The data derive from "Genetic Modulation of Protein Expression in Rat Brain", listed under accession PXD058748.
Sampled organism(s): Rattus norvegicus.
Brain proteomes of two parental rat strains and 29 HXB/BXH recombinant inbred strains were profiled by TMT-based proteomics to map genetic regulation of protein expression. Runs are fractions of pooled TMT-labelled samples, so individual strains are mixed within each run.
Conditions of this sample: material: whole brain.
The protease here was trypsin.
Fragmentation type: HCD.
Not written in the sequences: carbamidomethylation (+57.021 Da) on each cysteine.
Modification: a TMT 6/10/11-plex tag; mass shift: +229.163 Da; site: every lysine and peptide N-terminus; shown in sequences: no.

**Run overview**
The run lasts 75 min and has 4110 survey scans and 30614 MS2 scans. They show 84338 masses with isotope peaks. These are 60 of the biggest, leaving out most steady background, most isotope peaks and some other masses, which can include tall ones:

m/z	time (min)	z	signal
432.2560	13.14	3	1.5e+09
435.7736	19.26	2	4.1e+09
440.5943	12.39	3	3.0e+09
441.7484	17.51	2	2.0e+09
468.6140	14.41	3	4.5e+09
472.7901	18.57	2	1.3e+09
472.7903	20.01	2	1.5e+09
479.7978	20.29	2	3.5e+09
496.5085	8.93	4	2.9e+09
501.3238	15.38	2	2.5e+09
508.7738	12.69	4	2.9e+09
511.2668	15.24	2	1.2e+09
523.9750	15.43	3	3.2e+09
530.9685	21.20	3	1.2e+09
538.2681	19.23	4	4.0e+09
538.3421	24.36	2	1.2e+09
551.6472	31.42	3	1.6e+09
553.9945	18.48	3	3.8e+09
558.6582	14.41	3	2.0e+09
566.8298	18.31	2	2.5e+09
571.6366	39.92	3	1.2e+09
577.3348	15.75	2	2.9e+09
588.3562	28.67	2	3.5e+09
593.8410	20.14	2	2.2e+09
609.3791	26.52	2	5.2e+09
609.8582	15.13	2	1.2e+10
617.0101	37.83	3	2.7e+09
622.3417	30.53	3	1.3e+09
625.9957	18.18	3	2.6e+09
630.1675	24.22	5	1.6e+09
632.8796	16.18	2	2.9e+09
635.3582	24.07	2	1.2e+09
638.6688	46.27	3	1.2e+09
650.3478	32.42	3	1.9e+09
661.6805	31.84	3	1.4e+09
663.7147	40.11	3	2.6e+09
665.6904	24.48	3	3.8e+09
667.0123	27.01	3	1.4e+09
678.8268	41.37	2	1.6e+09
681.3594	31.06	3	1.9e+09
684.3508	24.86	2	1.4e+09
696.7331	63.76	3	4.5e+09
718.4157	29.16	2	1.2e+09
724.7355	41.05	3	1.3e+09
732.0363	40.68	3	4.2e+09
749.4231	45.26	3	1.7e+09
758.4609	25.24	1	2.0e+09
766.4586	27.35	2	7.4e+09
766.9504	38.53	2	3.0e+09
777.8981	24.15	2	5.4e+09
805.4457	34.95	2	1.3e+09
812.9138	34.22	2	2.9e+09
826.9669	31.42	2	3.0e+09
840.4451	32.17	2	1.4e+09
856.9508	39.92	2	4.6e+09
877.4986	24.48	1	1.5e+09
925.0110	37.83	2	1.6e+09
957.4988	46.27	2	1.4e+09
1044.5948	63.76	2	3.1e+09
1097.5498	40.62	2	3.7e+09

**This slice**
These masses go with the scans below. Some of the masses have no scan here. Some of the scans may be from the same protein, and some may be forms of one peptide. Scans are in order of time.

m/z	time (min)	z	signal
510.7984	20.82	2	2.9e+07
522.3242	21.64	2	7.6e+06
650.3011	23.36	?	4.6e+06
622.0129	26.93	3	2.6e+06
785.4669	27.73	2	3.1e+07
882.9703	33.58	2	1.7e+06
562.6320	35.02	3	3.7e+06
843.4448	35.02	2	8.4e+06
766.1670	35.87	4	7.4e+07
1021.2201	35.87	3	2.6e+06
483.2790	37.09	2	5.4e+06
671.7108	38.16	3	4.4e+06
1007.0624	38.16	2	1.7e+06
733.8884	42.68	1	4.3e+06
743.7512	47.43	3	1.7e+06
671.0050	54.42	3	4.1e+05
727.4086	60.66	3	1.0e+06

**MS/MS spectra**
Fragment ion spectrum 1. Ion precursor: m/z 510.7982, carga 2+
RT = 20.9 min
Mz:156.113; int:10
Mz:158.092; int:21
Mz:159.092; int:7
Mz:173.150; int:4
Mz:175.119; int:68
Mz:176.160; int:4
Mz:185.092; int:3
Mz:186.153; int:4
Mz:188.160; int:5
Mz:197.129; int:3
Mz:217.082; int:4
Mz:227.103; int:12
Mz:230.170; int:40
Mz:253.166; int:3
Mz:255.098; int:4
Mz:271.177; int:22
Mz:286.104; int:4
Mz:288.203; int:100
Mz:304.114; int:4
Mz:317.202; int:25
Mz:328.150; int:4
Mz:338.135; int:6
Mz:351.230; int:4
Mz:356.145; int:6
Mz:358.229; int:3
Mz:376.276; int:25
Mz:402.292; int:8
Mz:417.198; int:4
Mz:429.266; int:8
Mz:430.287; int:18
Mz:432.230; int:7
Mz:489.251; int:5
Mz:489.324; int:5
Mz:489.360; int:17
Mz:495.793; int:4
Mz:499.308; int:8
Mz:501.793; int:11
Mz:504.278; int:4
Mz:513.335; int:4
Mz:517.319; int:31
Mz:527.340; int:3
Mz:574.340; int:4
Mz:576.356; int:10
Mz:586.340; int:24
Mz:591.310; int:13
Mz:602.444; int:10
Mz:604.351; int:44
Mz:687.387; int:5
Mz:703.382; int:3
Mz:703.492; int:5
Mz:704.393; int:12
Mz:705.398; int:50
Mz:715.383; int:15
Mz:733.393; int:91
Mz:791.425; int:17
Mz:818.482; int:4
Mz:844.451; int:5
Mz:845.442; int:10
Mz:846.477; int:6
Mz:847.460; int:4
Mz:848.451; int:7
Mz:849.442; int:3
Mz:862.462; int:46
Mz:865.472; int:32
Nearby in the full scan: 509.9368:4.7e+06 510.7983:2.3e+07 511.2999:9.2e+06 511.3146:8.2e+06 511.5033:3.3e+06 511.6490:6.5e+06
Fragment assignments:
y1	175.119
y2	288.203
y4	504.278
y5	591.310
y6	704.393
b1	317.202
b2	430.287
b3	517.319
b4	604.351
b5	733.393
b6	846.477
y1-NH3	158.092
y2-NH3	271.177
b3-H2O	499.308
b4-H2O	586.340
b5-H2O	715.383
a2	402.292
a3	489.324
a4	576.356
a5	705.398
a6	818.482
precursor-H2O++	501.793
int(SE)	217.082
int(SSE-H2O)	286.104
int(SSE)	304.114
int(LSSE)	417.198
whole tag	230.170
Sequence: SLSSELR (99%)
From: Trafficking protein particle complex subunit 8 (Trappc8, F1M9W9)

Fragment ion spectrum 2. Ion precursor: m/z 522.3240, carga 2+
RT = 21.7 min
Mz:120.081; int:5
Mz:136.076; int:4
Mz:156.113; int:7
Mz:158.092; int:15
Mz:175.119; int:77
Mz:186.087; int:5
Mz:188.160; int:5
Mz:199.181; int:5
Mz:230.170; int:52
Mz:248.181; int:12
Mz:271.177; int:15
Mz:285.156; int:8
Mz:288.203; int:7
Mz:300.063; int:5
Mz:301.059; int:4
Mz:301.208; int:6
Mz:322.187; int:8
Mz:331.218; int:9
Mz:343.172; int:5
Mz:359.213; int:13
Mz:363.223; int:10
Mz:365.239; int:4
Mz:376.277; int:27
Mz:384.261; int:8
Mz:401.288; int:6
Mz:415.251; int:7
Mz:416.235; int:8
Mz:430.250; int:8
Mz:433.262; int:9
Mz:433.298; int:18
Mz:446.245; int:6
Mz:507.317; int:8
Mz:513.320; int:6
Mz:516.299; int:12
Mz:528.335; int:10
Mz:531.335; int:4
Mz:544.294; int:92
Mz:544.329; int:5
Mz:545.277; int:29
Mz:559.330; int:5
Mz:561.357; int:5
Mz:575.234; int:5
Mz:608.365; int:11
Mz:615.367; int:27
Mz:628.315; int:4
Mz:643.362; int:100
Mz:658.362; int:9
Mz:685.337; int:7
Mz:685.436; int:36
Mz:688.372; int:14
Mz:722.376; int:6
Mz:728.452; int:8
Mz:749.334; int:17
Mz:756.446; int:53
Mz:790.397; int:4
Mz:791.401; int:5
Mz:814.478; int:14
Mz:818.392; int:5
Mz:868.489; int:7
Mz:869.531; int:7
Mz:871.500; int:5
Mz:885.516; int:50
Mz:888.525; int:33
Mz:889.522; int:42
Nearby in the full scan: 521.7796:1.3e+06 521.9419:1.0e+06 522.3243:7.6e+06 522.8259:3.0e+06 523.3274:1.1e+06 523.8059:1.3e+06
Fragment assignments:
y1	175.119
y2	288.203
y3	401.288
y6	685.436
b1	359.213
b2	416.235
b3	544.294
b4	643.362
b5	756.446
b6	869.531
y1-NH3	158.092
y2-NH3	271.177
y3-NH3	384.261
a1	331.218
a3	516.299
a4	615.367
a5	728.452
precursor-H2O++	513.320
int(GQ)	186.087
int(GQV)	285.156
whole tag	230.170
Sequence: EGQVLLR (99%)
From: Cytosolic iron-sulfur assembly component 3 (Ciao3, Q5BK18)
Further peaks fit a co-eluting peptide: AEDLCHTMK (3+), giving y1 376.277, b2 430.250, y2 507.317, b3 545.277, y3 608.365, b4 658.362, b5 818.392

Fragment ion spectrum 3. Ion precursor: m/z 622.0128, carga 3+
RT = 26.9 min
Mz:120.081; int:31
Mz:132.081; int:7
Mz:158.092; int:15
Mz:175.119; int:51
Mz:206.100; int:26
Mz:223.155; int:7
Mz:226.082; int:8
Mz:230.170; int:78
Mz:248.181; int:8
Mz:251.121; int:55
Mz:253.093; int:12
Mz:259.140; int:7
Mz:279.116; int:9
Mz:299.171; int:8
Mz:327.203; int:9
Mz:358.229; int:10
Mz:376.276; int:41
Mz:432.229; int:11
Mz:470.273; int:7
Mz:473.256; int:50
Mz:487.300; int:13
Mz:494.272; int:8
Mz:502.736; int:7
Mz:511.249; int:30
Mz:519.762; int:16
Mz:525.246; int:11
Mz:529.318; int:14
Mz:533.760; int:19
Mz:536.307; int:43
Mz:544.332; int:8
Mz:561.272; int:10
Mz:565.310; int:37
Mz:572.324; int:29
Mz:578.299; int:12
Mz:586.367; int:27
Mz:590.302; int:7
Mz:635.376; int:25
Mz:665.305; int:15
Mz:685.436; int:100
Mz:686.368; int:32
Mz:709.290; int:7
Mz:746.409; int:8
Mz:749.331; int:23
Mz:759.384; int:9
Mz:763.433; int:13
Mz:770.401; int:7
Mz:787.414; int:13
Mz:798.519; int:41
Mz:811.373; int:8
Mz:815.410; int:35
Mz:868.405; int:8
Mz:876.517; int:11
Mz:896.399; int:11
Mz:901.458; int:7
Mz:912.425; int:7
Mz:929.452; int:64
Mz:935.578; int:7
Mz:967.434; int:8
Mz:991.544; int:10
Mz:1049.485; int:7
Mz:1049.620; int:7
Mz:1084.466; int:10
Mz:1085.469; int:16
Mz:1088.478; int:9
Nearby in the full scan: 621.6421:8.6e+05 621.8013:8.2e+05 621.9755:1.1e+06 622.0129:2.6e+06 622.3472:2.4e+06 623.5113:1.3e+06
Fragment assignments:
y1	175.119
y4	487.300
y5	586.367
y6	685.436
y7	798.519
y8	935.578
y9	1049.620
b1	358.229
b2	473.256
b3	572.324
b4	686.368
b5	815.410
b6	929.452
b7++	533.760
b8++	590.302
y1-NH3	158.092
y4-NH3	470.273
b6-NH3	912.425
b7-NH3	1049.485
b7-NH3++	525.246
a3	544.332
a5	787.414
a6	901.458
int(VQA)	299.171
int(VVQ)	327.203
whole tag	230.170
Sequence: QDVNENHIVVQALR (99%)
From: Cytoplasmic dynein 2 heavy chain 1 (Dync2h1, A0A8I6ANN6)

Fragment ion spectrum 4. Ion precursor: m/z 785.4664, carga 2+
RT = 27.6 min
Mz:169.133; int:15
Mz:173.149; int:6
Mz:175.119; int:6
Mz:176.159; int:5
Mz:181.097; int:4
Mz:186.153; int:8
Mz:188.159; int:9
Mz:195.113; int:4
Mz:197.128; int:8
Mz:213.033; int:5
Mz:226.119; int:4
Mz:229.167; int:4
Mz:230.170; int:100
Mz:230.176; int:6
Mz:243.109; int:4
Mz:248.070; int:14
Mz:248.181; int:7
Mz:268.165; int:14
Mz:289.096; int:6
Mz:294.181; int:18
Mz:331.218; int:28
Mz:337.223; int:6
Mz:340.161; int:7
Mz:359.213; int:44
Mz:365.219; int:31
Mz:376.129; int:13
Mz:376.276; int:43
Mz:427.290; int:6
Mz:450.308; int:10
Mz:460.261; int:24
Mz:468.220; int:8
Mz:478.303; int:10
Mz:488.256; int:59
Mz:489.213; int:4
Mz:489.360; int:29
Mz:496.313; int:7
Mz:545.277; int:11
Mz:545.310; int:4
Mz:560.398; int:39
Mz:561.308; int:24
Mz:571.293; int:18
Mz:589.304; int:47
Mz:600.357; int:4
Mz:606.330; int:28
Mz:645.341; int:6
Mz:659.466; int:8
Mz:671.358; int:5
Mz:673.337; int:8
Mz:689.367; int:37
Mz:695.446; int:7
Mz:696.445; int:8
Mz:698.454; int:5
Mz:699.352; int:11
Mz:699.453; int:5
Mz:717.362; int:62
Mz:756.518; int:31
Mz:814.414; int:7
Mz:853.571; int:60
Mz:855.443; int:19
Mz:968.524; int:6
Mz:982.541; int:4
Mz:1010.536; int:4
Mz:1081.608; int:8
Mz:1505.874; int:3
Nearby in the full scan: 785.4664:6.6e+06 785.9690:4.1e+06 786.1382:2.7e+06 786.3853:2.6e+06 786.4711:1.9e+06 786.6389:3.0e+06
Fragment assignments:
y1	376.276
y2	489.360
y3	560.398
y4	659.466
y5	756.518
y6	853.571
y6++	427.290
b1	359.213
b2	488.256
b3	589.304
b4	717.362
b5	814.414
b7	1010.536
b3-H2O	571.293
b4-H2O	699.352
a1	331.218
a2	460.261
a3	561.308
a4	689.367
a7	982.541
int(PV-CO)	169.133
int(PP)	195.113
int(PV)	197.128
int(QP)	226.119
int(PVA)	268.165
int(PPV)	294.181
int(PPVA)	365.219
int(PPVAL)	478.303
whole tag	230.170
Sequence: EETQPPVALK (99%)
From: SERPINE1 mRNA-binding protein 1 (Serbp1, Q6AXS5)

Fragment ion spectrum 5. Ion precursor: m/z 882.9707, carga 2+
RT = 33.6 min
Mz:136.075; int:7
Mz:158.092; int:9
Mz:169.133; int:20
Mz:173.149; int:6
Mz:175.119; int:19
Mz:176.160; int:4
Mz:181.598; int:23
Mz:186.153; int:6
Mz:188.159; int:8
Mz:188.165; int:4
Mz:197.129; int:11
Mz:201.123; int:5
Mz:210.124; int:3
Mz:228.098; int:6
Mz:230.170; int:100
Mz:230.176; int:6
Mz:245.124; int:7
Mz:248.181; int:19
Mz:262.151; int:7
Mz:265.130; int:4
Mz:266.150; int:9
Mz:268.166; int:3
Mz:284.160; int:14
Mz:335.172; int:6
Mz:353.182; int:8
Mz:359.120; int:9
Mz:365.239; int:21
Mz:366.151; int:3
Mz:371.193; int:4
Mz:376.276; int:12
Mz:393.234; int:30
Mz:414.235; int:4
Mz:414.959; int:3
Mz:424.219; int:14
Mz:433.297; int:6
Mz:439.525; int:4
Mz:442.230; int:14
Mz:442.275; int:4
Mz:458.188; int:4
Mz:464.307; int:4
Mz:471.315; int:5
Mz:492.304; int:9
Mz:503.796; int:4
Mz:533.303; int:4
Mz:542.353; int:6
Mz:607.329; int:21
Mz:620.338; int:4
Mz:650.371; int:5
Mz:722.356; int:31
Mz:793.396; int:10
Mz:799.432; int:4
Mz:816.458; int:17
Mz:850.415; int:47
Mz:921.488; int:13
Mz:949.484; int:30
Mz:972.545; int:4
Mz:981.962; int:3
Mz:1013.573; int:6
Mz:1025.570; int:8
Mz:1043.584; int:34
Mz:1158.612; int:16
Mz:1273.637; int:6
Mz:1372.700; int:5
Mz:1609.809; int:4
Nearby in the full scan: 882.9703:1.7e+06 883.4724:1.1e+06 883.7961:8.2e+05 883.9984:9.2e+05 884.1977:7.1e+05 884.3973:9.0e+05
Fragment assignments:
y1	175.119
y2	262.151
y5	533.303
y6	620.338
y8	816.458
y10	972.545
y11	1043.584
y12	1158.612
y13	1273.637
y14	1372.700
b1	393.234
b2	492.304
b3	607.329
b4	722.356
b5	793.396
b6	850.415
b7	949.484
y1-NH3	158.092
y2-NH3	245.124
y8-NH3	799.432
y11-H2O	1025.570
a1	365.239
a2	464.307
a7	921.488
int(VP-CO)	169.133
int(VP)	197.129
int(IS)	201.123
int(PVS-H2O)	266.150
int(PVS)	284.160
int(DDAG)	359.120
int(PVSS)	371.193
int(PVSSA)	442.230
Imm-Y	136.075
whole tag	230.170
Sequence: YVDDAGVPVSSAISR (99%)
From: Exostosin glycosyltransferase 2 (Ext2, A0A0G2KAH7)

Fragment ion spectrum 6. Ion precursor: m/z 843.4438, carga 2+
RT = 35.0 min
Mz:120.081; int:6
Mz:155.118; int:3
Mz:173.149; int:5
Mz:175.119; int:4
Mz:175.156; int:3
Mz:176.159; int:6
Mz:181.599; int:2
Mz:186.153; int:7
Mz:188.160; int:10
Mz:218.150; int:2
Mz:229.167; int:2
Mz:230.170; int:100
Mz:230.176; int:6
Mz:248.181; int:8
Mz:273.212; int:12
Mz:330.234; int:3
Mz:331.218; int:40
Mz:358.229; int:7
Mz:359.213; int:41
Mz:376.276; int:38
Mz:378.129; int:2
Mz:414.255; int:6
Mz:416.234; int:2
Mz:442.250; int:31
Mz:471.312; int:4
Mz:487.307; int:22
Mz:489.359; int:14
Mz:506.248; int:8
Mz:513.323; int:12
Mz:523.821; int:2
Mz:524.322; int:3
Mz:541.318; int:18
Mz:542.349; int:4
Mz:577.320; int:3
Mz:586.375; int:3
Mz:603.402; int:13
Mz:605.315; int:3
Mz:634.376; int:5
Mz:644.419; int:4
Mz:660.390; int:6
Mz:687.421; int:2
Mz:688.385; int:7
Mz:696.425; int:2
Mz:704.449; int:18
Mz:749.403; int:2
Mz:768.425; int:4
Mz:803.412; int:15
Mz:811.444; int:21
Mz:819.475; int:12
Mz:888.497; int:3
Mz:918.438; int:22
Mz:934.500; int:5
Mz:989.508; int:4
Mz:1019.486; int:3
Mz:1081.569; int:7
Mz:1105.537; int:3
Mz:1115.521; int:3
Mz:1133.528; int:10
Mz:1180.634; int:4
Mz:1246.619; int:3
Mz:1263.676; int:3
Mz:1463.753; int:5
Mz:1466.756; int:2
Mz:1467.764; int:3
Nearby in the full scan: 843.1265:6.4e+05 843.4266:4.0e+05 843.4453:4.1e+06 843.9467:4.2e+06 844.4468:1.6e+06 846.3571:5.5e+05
Fragment assignments:
y1	376.276
y2	489.359
y3	603.402
y4	704.449
y5	819.475
y6	934.500
y7	1081.569
y8	1180.634
b1	359.213
b2	506.248
b3	605.315
y3-NH3	586.375
y4-NH3	687.421
y9-CH4SO	1263.676
b2-CH4SO	442.250
b3-CH4SO	541.318
b4-CH4SO	688.385
b5-CH4SO	803.412
b6-CH4SO	918.438
b7-CH4SO	1019.486
b8-CH4SO	1133.528
b9-CH4SO	1246.619
a1	331.218
a3	577.320
precursor-CH4SO++	811.444
int(FDD)	378.129
Imm-F	120.081
whole tag	230.170
Sequence: EM[Oxidation]VFDDTNLK (99%)
From: Tyrosine-protein phosphatase non-receptor type 1 (Ptpn1, P20417)

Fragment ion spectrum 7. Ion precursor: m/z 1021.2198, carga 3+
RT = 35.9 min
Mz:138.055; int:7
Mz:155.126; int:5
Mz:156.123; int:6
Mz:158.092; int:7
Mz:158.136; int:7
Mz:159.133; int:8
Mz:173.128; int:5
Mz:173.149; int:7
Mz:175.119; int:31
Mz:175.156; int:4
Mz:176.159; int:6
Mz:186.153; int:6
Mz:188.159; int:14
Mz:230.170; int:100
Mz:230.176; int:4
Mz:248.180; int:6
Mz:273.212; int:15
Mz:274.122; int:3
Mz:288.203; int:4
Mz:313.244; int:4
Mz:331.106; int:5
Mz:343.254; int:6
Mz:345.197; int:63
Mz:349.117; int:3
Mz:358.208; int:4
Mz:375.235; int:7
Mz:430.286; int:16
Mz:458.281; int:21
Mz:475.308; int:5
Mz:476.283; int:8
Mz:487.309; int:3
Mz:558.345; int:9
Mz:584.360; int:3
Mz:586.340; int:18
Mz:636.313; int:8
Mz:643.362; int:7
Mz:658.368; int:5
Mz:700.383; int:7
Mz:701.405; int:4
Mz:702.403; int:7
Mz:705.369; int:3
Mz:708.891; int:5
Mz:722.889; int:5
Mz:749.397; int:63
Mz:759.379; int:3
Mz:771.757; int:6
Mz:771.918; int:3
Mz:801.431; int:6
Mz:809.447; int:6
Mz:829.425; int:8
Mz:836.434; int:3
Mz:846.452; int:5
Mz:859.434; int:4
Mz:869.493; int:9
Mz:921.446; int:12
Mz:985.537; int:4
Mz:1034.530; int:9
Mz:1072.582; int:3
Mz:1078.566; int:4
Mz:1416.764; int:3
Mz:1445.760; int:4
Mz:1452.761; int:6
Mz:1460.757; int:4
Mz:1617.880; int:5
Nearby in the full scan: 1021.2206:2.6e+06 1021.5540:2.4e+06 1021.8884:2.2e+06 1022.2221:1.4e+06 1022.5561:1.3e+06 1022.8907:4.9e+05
Fragment assignments:
y1	175.119
y2	288.203
y3	375.235
y4	476.283
y5	636.313
y6	749.397
y8	921.446
y9	1034.530
y12	1617.880
y12++	809.447
b1	345.197
b2	458.281
b3	586.340
b4	643.362
b5	700.383
b6	829.425
b8++	658.368
b9++	722.889
y1-NH3	158.092
y3-NH3	358.208
a2	430.286
a3	558.345
a6	801.431
int(IC)	274.122
int(CTS-H2O)	331.106
int(CTS)	349.117
int(EK)	487.309
int(PEK)	584.360
int(PEKLGD)	869.493
whole tag	230.170
Sequence: DLQGGEKEEPEKLGDICTSLR (99%)
From: Synaptotagmin-2 (Syt2, P29101)

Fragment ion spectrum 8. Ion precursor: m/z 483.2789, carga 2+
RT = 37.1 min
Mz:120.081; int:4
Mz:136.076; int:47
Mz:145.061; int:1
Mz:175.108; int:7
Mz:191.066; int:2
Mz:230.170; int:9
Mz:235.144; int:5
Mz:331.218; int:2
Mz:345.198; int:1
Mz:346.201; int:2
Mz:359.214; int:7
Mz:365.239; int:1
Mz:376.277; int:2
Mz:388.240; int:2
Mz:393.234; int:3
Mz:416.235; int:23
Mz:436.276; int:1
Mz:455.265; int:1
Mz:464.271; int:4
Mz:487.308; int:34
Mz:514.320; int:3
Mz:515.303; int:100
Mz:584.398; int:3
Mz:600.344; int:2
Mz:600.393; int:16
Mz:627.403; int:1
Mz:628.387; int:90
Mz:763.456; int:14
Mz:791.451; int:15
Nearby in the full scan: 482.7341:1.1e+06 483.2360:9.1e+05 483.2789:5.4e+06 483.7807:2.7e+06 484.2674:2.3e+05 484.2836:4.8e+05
Fragment assignments:
y2	175.108
b1	359.214
b2	416.235
b3	515.303
b4	628.387
b5	791.451
a1	331.218
a2	388.240
a3	487.308
a4	600.393
a5	763.456
Imm-Y	136.076
whole tag	230.170
Sequence: EGVLYVG (55%)
From: Beta-synuclein (Sncb, Q63754) (or a close relative), if the peptide is right

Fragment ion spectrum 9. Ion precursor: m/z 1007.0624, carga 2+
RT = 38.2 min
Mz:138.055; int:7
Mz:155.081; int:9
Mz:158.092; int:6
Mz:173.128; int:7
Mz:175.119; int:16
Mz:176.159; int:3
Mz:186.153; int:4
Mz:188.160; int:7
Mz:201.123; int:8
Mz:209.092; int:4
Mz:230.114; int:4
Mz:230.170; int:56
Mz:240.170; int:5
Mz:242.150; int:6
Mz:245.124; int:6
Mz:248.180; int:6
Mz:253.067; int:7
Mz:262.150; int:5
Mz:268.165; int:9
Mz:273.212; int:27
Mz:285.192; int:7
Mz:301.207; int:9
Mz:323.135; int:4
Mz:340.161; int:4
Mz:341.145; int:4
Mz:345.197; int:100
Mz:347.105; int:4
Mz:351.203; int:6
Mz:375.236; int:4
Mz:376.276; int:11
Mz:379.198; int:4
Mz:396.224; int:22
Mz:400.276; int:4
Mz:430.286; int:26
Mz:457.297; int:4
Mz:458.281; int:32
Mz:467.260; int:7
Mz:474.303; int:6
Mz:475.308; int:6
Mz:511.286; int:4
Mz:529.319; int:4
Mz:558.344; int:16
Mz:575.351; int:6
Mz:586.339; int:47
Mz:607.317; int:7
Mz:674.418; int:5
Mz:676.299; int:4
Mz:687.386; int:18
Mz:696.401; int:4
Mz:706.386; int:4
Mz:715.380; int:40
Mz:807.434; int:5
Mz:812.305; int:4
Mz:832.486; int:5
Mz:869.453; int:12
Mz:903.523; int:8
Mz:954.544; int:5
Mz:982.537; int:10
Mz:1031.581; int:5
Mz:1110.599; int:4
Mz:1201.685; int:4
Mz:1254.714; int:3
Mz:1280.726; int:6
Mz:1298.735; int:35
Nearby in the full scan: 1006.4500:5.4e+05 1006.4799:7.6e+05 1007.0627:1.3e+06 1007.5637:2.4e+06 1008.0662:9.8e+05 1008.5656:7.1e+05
Fragment assignments:
y1	175.119
y2	262.150
y3	375.236
y4	474.303
y5	575.351
y6	674.418
y8	832.486
y9	903.523
y10	1031.581
y12	1201.685
y13	1298.735
b1	345.197
b2	458.281
b3	586.339
b4	715.380
b6	869.453
b7	982.537
b8	1110.599
y1-NH3	158.092
y2-NH3	245.124
y13-H2O	1280.726
a2	430.286
a3	558.344
a4	687.386
a7	954.544
int(PG)	155.081
int(TV-CO)	173.128
int(TV)	201.123
int(AGT)	230.114
int(IQ)	242.150
int(PGL)	268.165
int(PGLQ)	396.224
int(PGLQA)	467.260
whole tag	230.170
Sequence: DIQEPGLQAGTVTVISR (99%)
From: Nectin cell adhesion molecule 2 (Nectin2, Q5FVC5)

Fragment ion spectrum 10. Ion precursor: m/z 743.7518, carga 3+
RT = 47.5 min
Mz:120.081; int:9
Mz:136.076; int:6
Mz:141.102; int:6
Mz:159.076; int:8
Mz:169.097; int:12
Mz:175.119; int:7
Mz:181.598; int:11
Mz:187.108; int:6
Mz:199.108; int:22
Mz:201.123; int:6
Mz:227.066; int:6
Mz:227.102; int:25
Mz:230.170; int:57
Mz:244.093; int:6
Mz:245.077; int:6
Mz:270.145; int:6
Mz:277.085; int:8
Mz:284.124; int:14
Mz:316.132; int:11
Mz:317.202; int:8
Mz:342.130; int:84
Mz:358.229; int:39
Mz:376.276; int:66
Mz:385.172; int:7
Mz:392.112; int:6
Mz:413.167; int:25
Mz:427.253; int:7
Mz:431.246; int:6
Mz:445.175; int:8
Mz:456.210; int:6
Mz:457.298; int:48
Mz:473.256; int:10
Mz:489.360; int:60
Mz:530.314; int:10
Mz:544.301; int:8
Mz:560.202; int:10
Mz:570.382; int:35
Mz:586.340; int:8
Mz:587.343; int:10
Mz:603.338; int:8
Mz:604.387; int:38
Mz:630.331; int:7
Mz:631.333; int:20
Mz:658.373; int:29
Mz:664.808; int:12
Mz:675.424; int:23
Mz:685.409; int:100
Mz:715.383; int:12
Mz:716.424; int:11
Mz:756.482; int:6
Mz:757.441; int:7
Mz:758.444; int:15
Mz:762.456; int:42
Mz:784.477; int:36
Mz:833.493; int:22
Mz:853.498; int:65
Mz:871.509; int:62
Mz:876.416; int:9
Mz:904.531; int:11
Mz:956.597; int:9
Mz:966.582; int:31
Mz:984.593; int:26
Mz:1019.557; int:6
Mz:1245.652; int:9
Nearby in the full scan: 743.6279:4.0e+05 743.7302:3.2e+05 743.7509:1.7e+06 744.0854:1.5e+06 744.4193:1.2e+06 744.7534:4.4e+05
Fragment assignments:
y1	376.276
y2	489.360
y3	604.387
y4	675.424
y5	762.456
y6	833.493
y7	904.531
y8	1019.557
y10	1245.652
b1	358.229
b2	457.298
b3	570.382
b4	685.409
b5	784.477
b6	871.509
b7	984.593
b6-H2O	853.498
b7-H2O	966.582
a5	756.482
a7	956.597
int(AS)	159.076
int(VS-H2O)	169.097
int(VS)	187.108
int(PE-CO)	199.108
int(SL)	201.123
int(ED-H2O)	227.066
int(PE)	227.102
int(ED)	245.077
int(PED)	342.130
int(PEDA)	413.167
int(VIDV)	427.253
whole tag	230.170
Sequence: QVIDVSLPEDAASADLK (99%)
From: TRPM8 channel-associated factor 1 (Tcaf1, D3Z8A4)

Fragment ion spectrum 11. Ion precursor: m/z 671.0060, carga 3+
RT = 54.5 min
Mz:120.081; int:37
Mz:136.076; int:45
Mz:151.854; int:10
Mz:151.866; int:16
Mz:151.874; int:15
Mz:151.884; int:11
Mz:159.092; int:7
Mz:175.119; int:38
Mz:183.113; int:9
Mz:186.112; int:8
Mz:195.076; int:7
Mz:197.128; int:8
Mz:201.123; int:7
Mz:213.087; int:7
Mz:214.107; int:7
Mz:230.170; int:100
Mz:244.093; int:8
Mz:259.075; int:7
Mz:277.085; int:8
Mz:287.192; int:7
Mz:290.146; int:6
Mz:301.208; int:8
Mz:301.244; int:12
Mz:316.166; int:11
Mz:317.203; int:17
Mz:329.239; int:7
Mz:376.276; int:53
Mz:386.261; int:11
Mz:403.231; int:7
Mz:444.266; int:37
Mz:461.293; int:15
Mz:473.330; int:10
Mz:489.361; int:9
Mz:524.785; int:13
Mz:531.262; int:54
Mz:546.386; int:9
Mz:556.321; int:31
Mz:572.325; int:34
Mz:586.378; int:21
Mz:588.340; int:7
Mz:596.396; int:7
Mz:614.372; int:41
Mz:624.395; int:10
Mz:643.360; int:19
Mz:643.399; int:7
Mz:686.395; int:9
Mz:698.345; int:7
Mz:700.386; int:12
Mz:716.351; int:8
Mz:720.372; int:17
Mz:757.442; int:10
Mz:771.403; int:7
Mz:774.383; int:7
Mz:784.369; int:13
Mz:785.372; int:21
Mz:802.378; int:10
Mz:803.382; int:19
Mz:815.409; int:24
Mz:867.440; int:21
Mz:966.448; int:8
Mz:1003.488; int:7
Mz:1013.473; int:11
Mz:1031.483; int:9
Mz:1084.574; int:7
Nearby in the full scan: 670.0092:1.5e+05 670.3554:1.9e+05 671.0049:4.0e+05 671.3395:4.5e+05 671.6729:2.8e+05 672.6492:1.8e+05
Fragment assignments:
y1	175.119
y2	290.146
y3	403.231
y6	720.372
y7	867.440
b1	287.192
b2	386.261
b4	572.325
b5	643.360
b6	700.386
b7	815.409
b9	1031.483
b9-H2O	1013.473
a9	1003.488
int(AGD)	244.093
Imm-F	120.081
whole tag	230.170
Sequence: GVGEAGDESIFSVMIDR (99%)
From: Cytoplasmic dynein 2 heavy chain 1 (Dync2h1, A0A8I6ANN6)

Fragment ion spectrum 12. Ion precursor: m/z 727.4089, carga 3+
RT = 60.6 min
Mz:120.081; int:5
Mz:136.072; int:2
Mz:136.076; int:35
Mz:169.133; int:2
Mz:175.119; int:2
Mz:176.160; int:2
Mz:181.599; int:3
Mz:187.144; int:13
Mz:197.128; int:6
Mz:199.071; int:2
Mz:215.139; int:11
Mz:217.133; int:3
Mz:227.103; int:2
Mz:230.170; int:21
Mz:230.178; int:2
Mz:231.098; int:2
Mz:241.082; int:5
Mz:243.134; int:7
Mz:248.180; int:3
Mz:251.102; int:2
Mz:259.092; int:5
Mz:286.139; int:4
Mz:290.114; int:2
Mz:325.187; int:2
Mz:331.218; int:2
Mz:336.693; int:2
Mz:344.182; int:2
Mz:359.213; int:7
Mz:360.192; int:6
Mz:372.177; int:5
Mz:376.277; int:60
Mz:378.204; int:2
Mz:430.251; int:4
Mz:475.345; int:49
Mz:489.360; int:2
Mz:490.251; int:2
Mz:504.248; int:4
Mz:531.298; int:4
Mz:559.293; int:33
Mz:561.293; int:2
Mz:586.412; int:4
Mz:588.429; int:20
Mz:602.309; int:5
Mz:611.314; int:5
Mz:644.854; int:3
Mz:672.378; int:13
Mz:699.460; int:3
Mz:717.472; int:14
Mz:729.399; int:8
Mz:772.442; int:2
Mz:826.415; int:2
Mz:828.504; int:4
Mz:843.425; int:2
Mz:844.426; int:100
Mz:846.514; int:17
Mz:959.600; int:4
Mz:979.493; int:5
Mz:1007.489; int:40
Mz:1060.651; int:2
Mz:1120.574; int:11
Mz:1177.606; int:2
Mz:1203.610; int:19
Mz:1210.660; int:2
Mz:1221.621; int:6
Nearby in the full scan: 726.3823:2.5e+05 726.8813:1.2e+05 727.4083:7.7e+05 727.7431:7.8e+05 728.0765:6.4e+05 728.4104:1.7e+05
Fragment assignments:
y1	376.277
y2	475.345
y3	588.429
y4	717.472
y5	846.514
y6	959.600
y7	1060.651
b1	359.213
b2	430.251
b3	559.293
b4	672.378
b5	729.399
b6	844.426
b7	1007.489
b8	1120.574
b9	1221.621
y4-H2O	699.460
y5-H2O	828.504
b6-H2O	826.415
b9-H2O	1203.610
a1	331.218
a3	531.298
a7	979.493
int(LT-CO)	187.144
int(LT-H2O)	197.128
int(LT)	215.139
int(EE-CO)	231.098
int(EE-H2O)	241.082
int(EI)	243.134
int(EE)	259.092
int(IGD)	286.139
int(TIE)	344.182
int(YLT-H2O)	360.192
int(IEE)	372.177
int(YLT)	378.204
Imm-Y	136.076
whole tag	230.170
Sequence: EAEIGDYLTIEELVK (99%)
From: Plasma alpha-L-fucosidase (Fuca2, Q6AYS4)

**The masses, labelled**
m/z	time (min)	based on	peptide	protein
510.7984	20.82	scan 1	SLSSELR	Trappc8
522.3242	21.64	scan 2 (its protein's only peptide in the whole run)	EGQVLLR	Ciao3 (rests on one peptide)
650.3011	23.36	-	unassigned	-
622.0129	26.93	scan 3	QDVNENHIVVQALR	Dync2h1
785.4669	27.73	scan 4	EETQPPVALK	Serbp1
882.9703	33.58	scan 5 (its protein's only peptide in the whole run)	YVDDAGVPVSSAISR	Ext2 (rests on one peptide)
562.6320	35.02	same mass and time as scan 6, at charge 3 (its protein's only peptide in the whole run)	EM[Oxidation]VFDDTNLK	Ptpn1 (rests on one peptide)
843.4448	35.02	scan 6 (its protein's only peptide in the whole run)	EM[Oxidation]VFDDTNLK	Ptpn1 (rests on one peptide)
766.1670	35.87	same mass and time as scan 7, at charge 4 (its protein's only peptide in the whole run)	DLQGGEKEEPEKLGDICTSLR	Syt2 (rests on one peptide)
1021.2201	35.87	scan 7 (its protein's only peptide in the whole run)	DLQGGEKEEPEKLGDICTSLR	Syt2 (rests on one peptide)
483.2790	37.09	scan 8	EGVLYVG (uncertain)	Sncb (or a close relative), if the peptide is right
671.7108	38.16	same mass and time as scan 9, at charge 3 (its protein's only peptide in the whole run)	DIQEPGLQAGTVTVISR	Nectin2 (rests on one peptide)
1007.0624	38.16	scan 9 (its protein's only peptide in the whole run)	DIQEPGLQAGTVTVISR	Nectin2 (rests on one peptide)
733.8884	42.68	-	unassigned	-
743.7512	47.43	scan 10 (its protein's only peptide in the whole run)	QVIDVSLPEDAASADLK	Tcaf1 (rests on one peptide)
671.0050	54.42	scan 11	GVGEAGDESIFSVMIDR	Dync2h1
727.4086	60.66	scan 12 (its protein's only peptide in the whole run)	EAEIGDYLTIEELVK	Fuca2 (rests on one peptide)

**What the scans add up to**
- Scans 3 and 11: 2 peptides of Cytoplasmic dynein 2 heavy chain 1 (Dync2h1, A0A8I6ANN6). These scans cover residues 815-831 and 1890-1903 of its 4313 residues.